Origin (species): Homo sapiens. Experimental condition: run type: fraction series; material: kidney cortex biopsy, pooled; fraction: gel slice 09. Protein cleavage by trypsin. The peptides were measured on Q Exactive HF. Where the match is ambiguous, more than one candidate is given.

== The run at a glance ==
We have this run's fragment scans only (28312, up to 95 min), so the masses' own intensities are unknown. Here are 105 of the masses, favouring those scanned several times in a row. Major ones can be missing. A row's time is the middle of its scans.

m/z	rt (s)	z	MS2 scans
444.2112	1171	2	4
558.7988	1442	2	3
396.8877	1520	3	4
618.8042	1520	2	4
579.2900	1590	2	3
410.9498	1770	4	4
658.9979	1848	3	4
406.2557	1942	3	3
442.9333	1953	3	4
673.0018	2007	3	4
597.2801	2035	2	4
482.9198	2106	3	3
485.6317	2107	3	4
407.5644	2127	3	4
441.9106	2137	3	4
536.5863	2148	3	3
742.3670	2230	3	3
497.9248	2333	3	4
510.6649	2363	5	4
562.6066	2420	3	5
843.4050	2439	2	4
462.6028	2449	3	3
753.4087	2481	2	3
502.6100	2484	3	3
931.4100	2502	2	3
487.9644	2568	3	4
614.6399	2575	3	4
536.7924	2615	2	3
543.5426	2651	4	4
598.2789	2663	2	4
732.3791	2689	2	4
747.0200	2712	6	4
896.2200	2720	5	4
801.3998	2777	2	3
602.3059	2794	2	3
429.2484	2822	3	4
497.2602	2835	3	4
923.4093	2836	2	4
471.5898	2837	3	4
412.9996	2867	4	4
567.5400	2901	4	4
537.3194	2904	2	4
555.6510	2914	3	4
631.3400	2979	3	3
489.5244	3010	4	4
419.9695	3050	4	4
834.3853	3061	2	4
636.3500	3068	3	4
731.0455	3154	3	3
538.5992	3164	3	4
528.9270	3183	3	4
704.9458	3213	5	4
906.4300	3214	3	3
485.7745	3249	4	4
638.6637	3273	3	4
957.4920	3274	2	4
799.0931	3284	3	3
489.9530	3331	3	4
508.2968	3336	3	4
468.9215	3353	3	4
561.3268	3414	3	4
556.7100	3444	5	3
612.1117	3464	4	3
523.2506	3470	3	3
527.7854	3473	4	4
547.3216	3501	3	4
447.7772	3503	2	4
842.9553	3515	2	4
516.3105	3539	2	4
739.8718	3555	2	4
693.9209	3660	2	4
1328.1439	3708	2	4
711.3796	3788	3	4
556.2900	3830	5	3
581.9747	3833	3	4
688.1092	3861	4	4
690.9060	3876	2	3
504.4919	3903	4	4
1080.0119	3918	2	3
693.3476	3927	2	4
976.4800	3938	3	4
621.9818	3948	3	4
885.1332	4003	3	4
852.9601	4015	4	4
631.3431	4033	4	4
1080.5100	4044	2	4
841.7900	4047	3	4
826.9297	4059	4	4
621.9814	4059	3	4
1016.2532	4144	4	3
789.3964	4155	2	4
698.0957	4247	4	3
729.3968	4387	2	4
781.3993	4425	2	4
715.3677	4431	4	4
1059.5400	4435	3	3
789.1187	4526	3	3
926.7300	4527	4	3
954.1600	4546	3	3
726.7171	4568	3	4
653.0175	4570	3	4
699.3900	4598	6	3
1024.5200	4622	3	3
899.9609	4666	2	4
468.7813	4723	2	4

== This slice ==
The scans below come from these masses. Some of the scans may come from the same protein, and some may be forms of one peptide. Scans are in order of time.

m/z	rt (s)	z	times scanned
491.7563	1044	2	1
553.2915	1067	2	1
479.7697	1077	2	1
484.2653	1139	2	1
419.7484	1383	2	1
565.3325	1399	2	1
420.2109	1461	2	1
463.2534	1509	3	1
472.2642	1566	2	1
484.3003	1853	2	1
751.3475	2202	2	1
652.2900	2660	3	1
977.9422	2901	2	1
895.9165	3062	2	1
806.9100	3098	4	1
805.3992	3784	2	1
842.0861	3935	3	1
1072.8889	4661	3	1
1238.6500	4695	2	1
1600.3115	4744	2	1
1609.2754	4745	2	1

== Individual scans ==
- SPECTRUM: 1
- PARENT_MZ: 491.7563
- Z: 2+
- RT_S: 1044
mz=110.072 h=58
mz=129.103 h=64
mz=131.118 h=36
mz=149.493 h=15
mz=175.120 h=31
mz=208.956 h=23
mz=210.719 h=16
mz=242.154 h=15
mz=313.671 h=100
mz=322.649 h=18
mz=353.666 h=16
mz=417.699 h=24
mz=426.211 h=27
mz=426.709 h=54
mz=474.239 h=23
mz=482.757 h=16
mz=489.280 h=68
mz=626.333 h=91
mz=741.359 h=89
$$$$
Matches:
1. LQDHGKER [highly likely]
Source protein: WD repeat-containing protein 91 (WDR91, A4D1P6)
Labelled peaks: 313.671 is y5 2+, 626.333 is y5, 741.359 is y6, 489.280 is y4, 110.072 is immonium H, 426.709 is y7-NH3 2+, 175.120 is y1, 426.211 is y7-H2O 2+, 482.757 is prec-H2O 2+, 242.154 is b2

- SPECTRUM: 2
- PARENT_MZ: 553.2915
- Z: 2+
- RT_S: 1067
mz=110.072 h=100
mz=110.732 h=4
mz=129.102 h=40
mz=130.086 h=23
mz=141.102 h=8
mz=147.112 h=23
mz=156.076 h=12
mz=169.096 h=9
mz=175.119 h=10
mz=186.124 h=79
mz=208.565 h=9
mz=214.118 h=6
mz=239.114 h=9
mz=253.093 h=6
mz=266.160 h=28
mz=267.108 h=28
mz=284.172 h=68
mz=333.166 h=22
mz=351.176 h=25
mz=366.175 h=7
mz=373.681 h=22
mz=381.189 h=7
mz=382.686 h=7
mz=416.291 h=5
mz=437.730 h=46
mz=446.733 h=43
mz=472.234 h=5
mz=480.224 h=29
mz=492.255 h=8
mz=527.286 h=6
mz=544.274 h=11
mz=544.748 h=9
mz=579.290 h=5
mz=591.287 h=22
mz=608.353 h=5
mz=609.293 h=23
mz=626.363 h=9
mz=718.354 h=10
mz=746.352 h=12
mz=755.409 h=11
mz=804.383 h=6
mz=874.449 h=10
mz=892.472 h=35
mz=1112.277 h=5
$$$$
Matches:
1. NVHEVKDHK [almost certain]
Source protein: Protein kinase C alpha type (PRKCA, P17252)
Labelled peaks: 110.072 is immonium H, 186.124 is a2, 284.172 is y2, 437.730 is y7-H2O 2+, 446.733 is y7 2+, 129.102 is y1-H2O, 892.472 is y7, 480.224 is b4, 266.160 is y2-H2O, 267.108 is int. HE, 351.176 is b3, 130.086 is y1-NH3, 147.112 is y1, 333.166 is b3-H2O, 755.409 is y6, 874.449 is y7-H2O, 626.363 is y5, 239.114 is int. HE-CO, 366.175 is int. VHE, 381.189 is y3-H2O, 527.286 is y4, 253.093 is int. DH, 214.118 is b2, 608.353 is y5-H2O, 579.290 is b5

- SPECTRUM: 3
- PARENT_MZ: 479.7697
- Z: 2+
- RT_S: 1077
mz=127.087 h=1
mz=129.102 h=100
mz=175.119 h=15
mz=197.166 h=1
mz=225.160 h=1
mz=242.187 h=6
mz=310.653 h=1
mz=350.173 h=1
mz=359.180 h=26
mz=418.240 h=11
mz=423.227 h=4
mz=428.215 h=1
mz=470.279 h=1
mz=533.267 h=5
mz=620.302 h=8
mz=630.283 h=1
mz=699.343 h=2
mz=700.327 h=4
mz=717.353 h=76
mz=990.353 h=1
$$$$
Matches:
1. LKPSDKDR [almost certain]
Source protein: Protein kinase C alpha type (PRKCA, P17252)
Labelled peaks: 717.353 is y6, 359.180 is y6 2+, 175.119 is y1, 418.240 is y3, 620.302 is y5, 242.187 is b2, 533.267 is y4, 423.227 is y7 2+, 700.327 is y6-NH3, 699.343 is y6-H2O, 350.173 is y6-H2O 2+, 225.160 is b2-NH3, 310.653 is y5 2+, 428.215 is int. KPSD

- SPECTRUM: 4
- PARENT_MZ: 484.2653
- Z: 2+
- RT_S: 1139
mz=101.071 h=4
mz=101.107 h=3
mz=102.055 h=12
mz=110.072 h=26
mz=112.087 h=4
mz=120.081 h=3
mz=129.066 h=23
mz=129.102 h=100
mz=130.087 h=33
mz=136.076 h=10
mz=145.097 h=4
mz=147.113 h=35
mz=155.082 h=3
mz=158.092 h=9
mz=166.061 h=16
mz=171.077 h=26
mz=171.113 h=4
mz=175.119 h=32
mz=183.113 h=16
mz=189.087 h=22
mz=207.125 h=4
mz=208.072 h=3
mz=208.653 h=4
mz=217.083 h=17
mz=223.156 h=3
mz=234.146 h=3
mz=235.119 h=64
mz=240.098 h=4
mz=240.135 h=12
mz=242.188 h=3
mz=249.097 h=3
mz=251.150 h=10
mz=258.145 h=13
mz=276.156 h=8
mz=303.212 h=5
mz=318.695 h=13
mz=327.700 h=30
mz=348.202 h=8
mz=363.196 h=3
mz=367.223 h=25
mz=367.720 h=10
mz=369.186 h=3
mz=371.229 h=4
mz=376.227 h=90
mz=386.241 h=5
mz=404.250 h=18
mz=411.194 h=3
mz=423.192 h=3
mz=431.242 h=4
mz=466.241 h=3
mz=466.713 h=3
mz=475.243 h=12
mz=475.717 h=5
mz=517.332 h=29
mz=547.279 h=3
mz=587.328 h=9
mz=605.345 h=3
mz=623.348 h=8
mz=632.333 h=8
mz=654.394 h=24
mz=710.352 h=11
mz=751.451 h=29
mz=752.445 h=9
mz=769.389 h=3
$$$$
Matches:
1. TDPHIKEK [almost certain]
Source protein: Armadillo repeat-containing X-linked protein 2 (ARMCX2, Q7L311)
Labelled peaks: 129.102 is y1-H2O, 376.227 is y6 2+, 235.119 is int. PH, 147.113 is y1, 130.087 is y1-NH3, 327.700 is y5 2+, 517.332 is y4, 751.451 is y6, 110.072 is immonium H, 367.223 is y6-H2O 2+, 654.394 is y5, 189.087 is a2, 404.250 is y3, 217.083 is b2, 318.695 is y5-H2O 2+, 258.145 is y2-H2O, 102.055 is immonium E, 251.150 is int. HI, 276.156 is y2, 348.202 is int. PHI, 386.241 is y3-H2O, 207.125 is int. PH-CO, 371.229 is int. IKE, 242.188 is int. IK, 223.156 is int. HI-CO, 605.345 is int. PHIKE, 101.107 is immonium K

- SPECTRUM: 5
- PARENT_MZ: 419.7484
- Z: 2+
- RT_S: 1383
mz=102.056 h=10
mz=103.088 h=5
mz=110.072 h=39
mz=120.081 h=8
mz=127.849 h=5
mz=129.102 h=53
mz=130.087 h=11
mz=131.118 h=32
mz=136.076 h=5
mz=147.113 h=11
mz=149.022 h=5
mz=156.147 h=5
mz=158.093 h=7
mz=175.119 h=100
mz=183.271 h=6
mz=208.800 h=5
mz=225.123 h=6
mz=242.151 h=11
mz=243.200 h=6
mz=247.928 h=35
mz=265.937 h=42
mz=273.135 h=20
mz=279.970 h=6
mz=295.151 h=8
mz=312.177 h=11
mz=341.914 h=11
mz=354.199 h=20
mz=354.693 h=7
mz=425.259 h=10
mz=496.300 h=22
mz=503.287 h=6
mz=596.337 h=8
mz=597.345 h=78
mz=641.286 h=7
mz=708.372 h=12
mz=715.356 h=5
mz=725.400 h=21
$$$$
Matches:
1. LQTAIHR [almost certain]
Source protein: Ribosome-releasing factor 2, mitochondrial (GFM2, Q969S9)
Labelled peaks: 175.119 is y1, 597.345 is y5, 110.072 is immonium H, 496.300 is y4, 725.400 is y6, 354.199 is y6-H2O 2+, 708.372 is y6-NH3, 312.177 is y2, 242.151 is b2, 425.259 is y3, 295.151 is y2-NH3, 354.693 is y6-NH3 2+, 158.093 is y1-NH3, 225.123 is b2-NH3

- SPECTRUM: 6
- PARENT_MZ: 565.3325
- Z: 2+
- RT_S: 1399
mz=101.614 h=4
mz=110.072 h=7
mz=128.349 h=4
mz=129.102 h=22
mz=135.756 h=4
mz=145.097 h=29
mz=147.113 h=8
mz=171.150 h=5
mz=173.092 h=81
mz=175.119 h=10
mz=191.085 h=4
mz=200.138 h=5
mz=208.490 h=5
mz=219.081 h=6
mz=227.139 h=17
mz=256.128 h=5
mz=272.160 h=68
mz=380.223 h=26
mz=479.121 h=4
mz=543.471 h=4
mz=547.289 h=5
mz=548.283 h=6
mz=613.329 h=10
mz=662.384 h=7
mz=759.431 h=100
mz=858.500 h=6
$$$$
Matches:
1. TAVVPGTSAAKK [highly likely]
Source protein: Armadillo repeat-containing X-linked protein 2 (ARMCX2, Q7L311)
Labelled peaks: 759.431 is y8, 173.092 is b2, 272.160 is b3, 145.097 is a2, 380.223 is y8 2+, 129.102 is y1-H2O, 147.113 is y1, 662.384 is y7, 858.500 is y9, 200.138 is int. AK, 256.128 is int. PGT

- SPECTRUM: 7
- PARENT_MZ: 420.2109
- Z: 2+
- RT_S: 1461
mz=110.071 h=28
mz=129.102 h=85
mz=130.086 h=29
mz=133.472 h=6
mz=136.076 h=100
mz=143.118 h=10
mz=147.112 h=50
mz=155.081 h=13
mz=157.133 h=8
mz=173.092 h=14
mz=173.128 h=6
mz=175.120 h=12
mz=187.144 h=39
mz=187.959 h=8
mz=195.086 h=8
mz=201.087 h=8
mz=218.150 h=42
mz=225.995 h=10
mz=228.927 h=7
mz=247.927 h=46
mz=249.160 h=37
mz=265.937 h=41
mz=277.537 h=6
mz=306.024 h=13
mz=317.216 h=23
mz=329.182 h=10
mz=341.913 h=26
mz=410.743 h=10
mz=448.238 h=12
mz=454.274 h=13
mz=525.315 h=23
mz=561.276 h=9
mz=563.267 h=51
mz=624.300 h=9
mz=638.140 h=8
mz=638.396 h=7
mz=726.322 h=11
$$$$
Matches:
1. LYDTEAK [almost certain]
Source protein: WD repeat-containing protein 91 (WDR91, A4D1P6)
Labelled peaks: 136.076 is immonium Y, 129.102 is y1-H2O, 563.267 is y5, 147.112 is y1, 218.150 is y2, 249.160 is a2, 130.086 is y1-NH3, 173.092 is int. EA-CO, 448.238 is y4, 726.322 is y6, 329.182 is y3-H2O, 201.087 is int. EA

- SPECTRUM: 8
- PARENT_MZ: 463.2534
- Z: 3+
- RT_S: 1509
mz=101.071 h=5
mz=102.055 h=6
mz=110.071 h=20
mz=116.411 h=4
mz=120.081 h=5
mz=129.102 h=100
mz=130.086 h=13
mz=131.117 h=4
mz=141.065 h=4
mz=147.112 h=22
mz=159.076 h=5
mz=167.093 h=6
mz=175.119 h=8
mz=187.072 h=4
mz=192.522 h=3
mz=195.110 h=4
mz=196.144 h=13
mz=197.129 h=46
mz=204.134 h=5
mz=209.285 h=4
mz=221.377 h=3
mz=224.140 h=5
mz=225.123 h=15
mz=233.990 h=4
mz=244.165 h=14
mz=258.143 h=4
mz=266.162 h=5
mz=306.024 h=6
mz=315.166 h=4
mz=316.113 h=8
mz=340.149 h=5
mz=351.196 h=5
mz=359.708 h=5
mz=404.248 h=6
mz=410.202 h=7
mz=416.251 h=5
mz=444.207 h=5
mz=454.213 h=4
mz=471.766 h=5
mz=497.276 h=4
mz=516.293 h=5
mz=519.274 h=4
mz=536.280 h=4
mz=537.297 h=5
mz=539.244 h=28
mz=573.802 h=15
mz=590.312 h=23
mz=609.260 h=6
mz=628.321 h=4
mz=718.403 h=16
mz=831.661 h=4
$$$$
Matches:
1. QLDAEIKADKEK [almost certain]
Source protein: WD repeat-containing protein 91 (WDR91, A4D1P6)
Labelled peaks: 129.102 is y1-H2O, 539.244 is b5-H2O, 590.312 is y5, 147.112 is y1, 718.403 is y6, 573.802 is y10 2+, 225.123 is b2-NH3, 130.086 is y1-NH3, 316.113 is int. DAE, 410.202 is b4-H2O, 404.248 is y3, 102.055 is immonium E, 340.149 is b3-NH3, 516.293 is y9 2+, 416.251 is y7 2+, 101.071 is a1, 471.766 is y8-H2O 2+, 359.708 is y6 2+, 444.207 is int. ADKE, 351.196 is y6-NH3 2+, 224.140 is b2-H2O, 519.274 is y4, 258.143 is y2-H2O, 315.166 is int. KAD

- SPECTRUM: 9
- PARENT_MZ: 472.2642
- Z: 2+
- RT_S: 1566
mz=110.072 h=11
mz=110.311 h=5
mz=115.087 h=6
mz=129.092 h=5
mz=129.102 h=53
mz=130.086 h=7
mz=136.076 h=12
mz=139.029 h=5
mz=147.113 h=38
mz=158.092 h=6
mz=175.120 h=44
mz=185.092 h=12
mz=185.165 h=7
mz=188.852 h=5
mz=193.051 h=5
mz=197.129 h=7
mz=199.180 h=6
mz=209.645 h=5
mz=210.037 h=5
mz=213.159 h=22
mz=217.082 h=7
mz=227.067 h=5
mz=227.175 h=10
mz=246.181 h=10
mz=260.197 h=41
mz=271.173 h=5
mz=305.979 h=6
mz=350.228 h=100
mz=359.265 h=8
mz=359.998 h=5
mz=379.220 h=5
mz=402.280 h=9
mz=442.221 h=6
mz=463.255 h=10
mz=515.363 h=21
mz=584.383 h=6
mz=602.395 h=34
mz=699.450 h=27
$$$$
Matches:
1. EDPSLKVR [highly likely]
Source protein: Ribosome-releasing factor 2, mitochondrial (GFM2, Q969S9)
Labelled peaks: 350.228 is y6 2+, 175.120 is y1, 602.395 is y5, 699.450 is y6, 515.363 is y4, 185.092 is int. PS, 463.255 is prec-H2O 2+, 402.280 is y3, 217.082 is a2, 158.092 is y1-NH3, 584.383 is y5-H2O, 227.067 is b2-H2O

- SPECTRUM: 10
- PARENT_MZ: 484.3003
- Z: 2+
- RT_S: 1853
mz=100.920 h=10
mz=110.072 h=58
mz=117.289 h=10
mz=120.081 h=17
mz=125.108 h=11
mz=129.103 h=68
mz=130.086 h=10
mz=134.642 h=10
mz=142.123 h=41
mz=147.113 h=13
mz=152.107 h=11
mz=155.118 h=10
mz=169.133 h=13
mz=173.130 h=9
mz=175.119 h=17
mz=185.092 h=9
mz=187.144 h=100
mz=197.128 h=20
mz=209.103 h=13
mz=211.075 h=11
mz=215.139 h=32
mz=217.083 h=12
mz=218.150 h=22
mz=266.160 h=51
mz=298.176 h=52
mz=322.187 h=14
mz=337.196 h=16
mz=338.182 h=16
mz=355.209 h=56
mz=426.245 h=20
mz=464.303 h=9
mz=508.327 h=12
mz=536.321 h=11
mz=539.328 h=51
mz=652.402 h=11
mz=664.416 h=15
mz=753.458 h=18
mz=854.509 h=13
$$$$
Matches:
1. LTTLLAHKA [almost certain]
Source protein: WD repeat-containing protein 91 (WDR91, A4D1P6)
Labelled peaks: 187.144 is a2, 110.072 is immonium H, 355.209 is y3, 298.176 is b3-H2O, 266.160 is int. HK, 539.328 is y5, 215.139 is b2, 218.150 is y2, 426.245 is y4, 197.128 is b2-H2O, 753.458 is y7, 338.182 is y3-NH3, 337.196 is y3-H2O, 322.187 is int. LAH, 854.509 is y8, 209.103 is int. AH

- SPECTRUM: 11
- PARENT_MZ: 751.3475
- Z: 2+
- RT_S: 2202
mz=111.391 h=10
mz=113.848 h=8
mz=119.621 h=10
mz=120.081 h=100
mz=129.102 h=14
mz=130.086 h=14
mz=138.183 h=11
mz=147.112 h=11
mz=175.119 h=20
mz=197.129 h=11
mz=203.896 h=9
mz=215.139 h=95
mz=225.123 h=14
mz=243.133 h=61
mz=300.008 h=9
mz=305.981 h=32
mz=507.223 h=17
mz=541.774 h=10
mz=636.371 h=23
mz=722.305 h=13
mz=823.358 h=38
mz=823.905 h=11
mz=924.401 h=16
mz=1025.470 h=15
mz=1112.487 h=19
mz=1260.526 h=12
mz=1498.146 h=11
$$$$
Matches:
1. ELFSTTTSQC[Carbamidomethyl]AEK [almost certain]
Source protein: WD repeat-containing protein 91 (WDR91, A4D1P6)
Labelled peaks: 120.081 is immonium F, 215.139 is a2, 243.133 is b2, 823.358 is y7, 1112.487 is y10, 507.223 is y4, 924.401 is y8, 1025.470 is y9, 129.102 is y1-H2O, 225.123 is b2-H2O, 130.086 is y1-NH3, 722.305 is y6, 147.112 is y1

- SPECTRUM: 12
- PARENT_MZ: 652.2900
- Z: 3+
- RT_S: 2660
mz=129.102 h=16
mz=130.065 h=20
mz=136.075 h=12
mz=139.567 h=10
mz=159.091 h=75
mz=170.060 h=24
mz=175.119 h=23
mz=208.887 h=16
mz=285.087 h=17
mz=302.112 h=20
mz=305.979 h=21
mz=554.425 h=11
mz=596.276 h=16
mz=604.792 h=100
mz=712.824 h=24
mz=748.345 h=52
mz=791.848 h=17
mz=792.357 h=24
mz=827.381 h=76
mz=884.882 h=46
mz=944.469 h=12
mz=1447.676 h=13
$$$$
Matches:
1. WDASASEPEYMEEVRR [highly likely]
Source protein: Mitofusin-2 (MFN2, O95140)
Labelled peaks: 604.792 is y9 2+, 827.381 is y14 2+, 159.091 is immonium W, 748.345 is y12 2+, 884.882 is y15 2+, 792.357 is y13 2+ isotope, 712.824 is y11 2+, 175.119 is y1, 302.112 is b2, 791.848 is y13 2+, 596.276 is y9-NH3 2+, 136.075 is immonium Y

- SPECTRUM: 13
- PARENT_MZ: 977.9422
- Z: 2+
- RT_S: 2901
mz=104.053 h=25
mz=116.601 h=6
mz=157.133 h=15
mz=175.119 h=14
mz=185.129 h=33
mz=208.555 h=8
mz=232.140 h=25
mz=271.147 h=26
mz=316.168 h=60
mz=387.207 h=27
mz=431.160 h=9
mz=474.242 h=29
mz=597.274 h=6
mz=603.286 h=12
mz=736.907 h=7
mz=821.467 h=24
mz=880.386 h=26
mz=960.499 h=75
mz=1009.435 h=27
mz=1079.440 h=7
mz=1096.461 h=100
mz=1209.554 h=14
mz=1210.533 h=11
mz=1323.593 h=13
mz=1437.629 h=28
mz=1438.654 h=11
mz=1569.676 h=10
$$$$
Matches:
1. ALMAMNNLSENYENQGR [almost certain]
Source protein: Armadillo repeat-containing X-linked protein 2 (ARMCX2, Q7L311)
Labelled peaks: 1096.461 is y9, 316.168 is b3, 185.129 is b2, 474.242 is y4, 1437.629 is y12, 387.207 is b4, 1009.435 is y8, 880.386 is y7, 104.053 is immonium M, 232.140 is y2, 157.133 is a2, 1209.554 is y10, 175.119 is y1, 1323.593 is y11, 603.286 is y5, 1079.440 is y9-NH3

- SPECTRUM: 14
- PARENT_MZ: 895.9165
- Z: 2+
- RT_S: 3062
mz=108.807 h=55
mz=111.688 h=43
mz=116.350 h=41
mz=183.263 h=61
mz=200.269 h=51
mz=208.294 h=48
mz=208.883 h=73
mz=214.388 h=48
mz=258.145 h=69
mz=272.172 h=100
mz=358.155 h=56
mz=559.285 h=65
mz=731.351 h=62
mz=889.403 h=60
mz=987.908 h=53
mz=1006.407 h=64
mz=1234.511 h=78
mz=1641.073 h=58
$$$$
Matches:
1. LGSVSLDLC[Carbamidomethyl]DGDTGEPR [highly likely]
Source protein: eEF1A lysine and N-terminal methyltransferase (METTL13, Q8N6R0)
Labelled peaks: 272.172 is y2, 1234.511 is y11, 258.145 is b3, 559.285 is y5

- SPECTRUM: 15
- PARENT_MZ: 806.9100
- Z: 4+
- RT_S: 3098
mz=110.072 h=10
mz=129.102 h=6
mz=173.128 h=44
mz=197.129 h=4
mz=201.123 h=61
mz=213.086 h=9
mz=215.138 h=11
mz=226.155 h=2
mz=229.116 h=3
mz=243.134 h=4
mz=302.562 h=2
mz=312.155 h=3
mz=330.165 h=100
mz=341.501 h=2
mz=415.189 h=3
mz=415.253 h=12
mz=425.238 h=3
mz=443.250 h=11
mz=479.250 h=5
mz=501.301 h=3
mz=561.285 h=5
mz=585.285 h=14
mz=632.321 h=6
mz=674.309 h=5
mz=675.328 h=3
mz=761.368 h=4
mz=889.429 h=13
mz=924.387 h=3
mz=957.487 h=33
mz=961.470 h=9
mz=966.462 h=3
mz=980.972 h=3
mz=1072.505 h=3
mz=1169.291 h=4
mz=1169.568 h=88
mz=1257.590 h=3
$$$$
Matches:
1. VIDPEFLEEPPALAFLYKDLYEEAVGEK [about even]
2. IDLDAEEENIQEGPKETIEIETQVPEKK [less likely]
Source protein: Cardiomyopathy-associated protein 5 (CMYA5, Q8N3K9), if the peptide is right
Labelled peaks for the first candidate: 1169.568 is b10, 129.102 is y1-H2O, 632.321 is y6, 761.368 is y7, 1072.505 is b9, 425.238 is b4

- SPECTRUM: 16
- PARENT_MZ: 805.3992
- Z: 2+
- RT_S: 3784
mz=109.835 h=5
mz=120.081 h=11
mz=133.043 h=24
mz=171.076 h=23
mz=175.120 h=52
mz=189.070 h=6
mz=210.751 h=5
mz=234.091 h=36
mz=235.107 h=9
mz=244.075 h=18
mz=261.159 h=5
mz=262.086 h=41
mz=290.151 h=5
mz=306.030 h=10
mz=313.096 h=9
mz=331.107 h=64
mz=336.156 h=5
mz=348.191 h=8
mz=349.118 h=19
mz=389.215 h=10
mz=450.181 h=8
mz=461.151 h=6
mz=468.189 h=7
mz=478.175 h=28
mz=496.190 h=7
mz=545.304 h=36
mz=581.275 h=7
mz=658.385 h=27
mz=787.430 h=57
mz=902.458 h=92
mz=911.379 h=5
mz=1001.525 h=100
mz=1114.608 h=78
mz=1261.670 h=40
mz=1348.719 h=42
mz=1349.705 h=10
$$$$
Matches:
1. C[Carbamidomethyl]TSFLVDELGVVDR [almost certain]
Source protein: Mitofusin-2 (MFN2, O95140)
Labelled peaks: 1001.525 is y9, 902.458 is y8, 1114.608 is y10, 331.107 is b3-H2O, 787.430 is y7, 175.120 is y1, 1348.719 is y12, 262.086 is b2, 1261.670 is y11, 545.304 is y5, 234.091 is a2, 478.175 is b4-H2O, 658.385 is y6, 133.043 is a1, 349.118 is b3, 244.075 is b2-H2O, 120.081 is immonium F, 389.215 is y3, 235.107 is int. SF, 348.191 is int. SFL, 496.190 is b4, 468.189 is a4, 336.156 is int. TSF, 261.159 is int. FL, 290.151 is y2

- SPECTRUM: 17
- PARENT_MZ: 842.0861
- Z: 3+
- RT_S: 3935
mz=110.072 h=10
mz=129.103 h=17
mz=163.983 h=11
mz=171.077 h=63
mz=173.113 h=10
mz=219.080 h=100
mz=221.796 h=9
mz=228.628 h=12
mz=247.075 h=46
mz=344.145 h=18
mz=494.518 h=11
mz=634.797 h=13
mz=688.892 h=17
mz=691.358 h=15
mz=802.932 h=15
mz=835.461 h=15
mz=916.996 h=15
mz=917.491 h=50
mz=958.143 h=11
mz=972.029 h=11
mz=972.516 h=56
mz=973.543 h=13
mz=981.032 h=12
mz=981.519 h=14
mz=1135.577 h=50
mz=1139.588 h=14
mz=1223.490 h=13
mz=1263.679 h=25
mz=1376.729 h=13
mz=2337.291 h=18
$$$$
Matches:
1. DMTSEQLDDILKYHTEIVFAR [highly likely]
Source protein: Sodium/potassium-transporting ATPase subunit alpha-1 (ATP1A1, P05023)
Labelled peaks: 219.080 is a2, 972.516 is y8, 1135.577 is y9, 247.075 is b2, 1263.679 is y10, 344.145 is int. LDD, 688.892 is y11 2+, 835.461 is y7, 916.996 is y15 2+, 802.932 is y13 2+, 1139.588 is y19 2+, 981.032 is y16 2+, 972.029 is y16-H2O 2+, 110.072 is immonium H

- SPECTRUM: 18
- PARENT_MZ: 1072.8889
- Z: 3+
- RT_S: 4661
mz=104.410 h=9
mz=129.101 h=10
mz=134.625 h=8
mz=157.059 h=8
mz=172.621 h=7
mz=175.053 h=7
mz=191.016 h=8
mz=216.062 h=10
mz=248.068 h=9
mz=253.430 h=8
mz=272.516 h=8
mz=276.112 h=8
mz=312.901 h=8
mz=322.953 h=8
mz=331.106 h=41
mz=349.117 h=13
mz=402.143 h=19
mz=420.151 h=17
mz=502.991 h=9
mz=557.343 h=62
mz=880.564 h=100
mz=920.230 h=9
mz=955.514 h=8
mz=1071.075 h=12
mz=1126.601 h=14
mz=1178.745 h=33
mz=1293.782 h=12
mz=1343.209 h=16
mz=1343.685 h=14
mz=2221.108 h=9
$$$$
Matches:
1. C[Carbamidomethyl]STAITNSLQTMQQDMIDGLKPLLPVSVR [highly likely]
Source protein: Mitofusin-2 (MFN2, O95140)
Labelled peaks: 880.564 is y8, 557.343 is y5, 331.106 is b3-H2O, 1178.745 is y11, 402.143 is b4-H2O, 420.151 is b4, 1126.601 is y20-NH3 2+, 349.117 is b3, 1071.075 is y19 2+, 1293.782 is y12, 248.068 is b2

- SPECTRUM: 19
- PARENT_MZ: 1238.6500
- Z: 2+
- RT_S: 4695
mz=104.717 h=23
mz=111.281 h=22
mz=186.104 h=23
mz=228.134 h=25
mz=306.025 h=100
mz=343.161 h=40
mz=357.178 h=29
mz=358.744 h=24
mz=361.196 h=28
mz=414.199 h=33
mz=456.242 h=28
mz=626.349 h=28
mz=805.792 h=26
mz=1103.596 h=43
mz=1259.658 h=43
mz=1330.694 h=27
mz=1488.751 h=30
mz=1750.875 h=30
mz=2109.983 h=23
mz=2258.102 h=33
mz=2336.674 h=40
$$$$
Matches:
1. VLDGAVAVFDASAGVEAQTLTVWR with an M+1 precursor [highly likely]
Source protein: Ribosome-releasing factor 2, mitochondrial (GFM2, Q969S9)
Labelled peaks: 1259.658 is y11, 1103.596 is y9, 343.161 is int. DGAV, 1750.875 is y16, 1488.751 is y14, 626.349 is b7, 361.196 is y2, 456.242 is b5, 1330.694 is y12, 228.134 is int. GAV

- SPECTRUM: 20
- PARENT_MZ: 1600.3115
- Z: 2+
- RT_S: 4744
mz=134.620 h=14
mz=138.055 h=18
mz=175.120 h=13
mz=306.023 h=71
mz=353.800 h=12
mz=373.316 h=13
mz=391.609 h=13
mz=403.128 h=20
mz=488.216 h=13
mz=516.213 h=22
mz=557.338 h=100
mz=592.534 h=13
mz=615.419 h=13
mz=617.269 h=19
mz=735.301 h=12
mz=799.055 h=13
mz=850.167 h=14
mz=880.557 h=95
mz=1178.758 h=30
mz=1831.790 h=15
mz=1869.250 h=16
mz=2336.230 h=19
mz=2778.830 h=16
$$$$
Matches:
1. C[Pyro-carbamidomethyl]STAITNSLQTMQQDMIDGLKPLLPVSVR [less likely]
Source protein: Mitofusin-2 (MFN2, O95140), if the peptide is right
Labelled peaks: 557.338 is y5, 880.557 is y8, 1178.758 is y11, 516.213 is b5, 403.128 is b4, 617.269 is b6, 488.216 is a5, 175.120 is y1

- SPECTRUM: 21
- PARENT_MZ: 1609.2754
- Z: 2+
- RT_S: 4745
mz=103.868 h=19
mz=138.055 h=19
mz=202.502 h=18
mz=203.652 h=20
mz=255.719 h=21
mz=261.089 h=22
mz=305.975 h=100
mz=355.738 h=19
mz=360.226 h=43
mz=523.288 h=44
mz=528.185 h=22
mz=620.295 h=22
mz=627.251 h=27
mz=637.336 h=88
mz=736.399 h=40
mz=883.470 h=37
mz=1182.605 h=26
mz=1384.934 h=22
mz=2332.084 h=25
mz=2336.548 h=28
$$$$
Matches:
1. SEMESVLAQLDNYGQQELADLFVNYNVK [about even]
Source protein: Glycine--tRNA ligase (GARS1, P41250), if the peptide is right
Labelled peaks: 637.336 is y5, 523.288 is y4, 360.226 is y3, 736.399 is y6, 883.470 is y7, 1182.605 is y10, 261.089 is int. EM, 620.295 is y5-NH3

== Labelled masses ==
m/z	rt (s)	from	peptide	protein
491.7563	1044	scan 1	LQDHGKER	WDR91
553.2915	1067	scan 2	NVHEVKDHK	PRKCA
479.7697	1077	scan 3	LKPSDKDR	PRKCA
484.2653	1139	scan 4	TDPHIKEK	ARMCX2
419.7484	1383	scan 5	LQTAIHR	GFM2
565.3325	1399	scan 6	TAVVPGTSAAKK	ARMCX2
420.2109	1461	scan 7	LYDTEAK	WDR91
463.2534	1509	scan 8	QLDAEIKADKEK	WDR91
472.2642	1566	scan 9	EDPSLKVR	GFM2
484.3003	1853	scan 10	LTTLLAHKA	WDR91
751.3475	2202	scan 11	ELFSTTTSQC[Carbamidomethyl]AEK	WDR91
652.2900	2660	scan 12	WDASASEPEYMEEVRR	MFN2
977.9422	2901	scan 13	ALMAMNNLSENYENQGR	ARMCX2
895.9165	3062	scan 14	LGSVSLDLC[Carbamidomethyl]DGDTGEPR	METTL13
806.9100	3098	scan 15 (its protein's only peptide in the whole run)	VIDPEFLEEPPALAFLYKDLYEEAVGEK (uncertain)	CMYA5, if the peptide is right (rests on one peptide)
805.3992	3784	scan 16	C[Carbamidomethyl]TSFLVDELGVVDR	MFN2
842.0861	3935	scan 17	DMTSEQLDDILKYHTEIVFAR	ATP1A1
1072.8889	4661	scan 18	C[Carbamidomethyl]STAITNSLQTMQQDMIDGLKPLLPVSVR	MFN2
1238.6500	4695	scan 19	VLDGAVAVFDASAGVEAQTLTVWR with an M+1 precursor	GFM2
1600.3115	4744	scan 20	C[Pyro-carbamidomethyl]STAITNSLQTMQQDMIDGLKPLLPVSVR (only a guess)	MFN2, if the peptide is right
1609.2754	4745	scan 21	SEMESVLAQLDNYGQQELADLFVNYNVK (uncertain)	GARS1, if the peptide is right

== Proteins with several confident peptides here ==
- Scans 1, 7, 8, 10 and 11: 5 peptides of WD repeat-containing protein 91 (WDR91, A4D1P6). These scans cover residues 27-38, 333-340, 342-354, 477-483 and 739-747 of its 747 residues.
- Scans 2 and 3: 2 peptides of Protein kinase C alpha type (PRKCA, P17252). These scans cover residues 30-38 and 231-238 of its 672 residues.
- Scans 4, 6 and 13: 3 peptides of Armadillo repeat-containing X-linked protein 2 (ARMCX2, Q7L311). These scans cover residues 247-258 and 440-464 of its 632 residues.
- Scans 5, 9 and 19: 3 peptides of Ribosome-releasing factor 2, mitochondrial (GFM2, Q969S9). These scans cover residues 158-181, 311-317 and 515-522 of its 779 residues.
- Scans 12, 16 and 18: 3 peptides of Mitofusin-2 (MFN2, O95140). These scans cover residues 260-275, 281-294 and 482-510 of its 757 residues. Scan 20 may belong here too.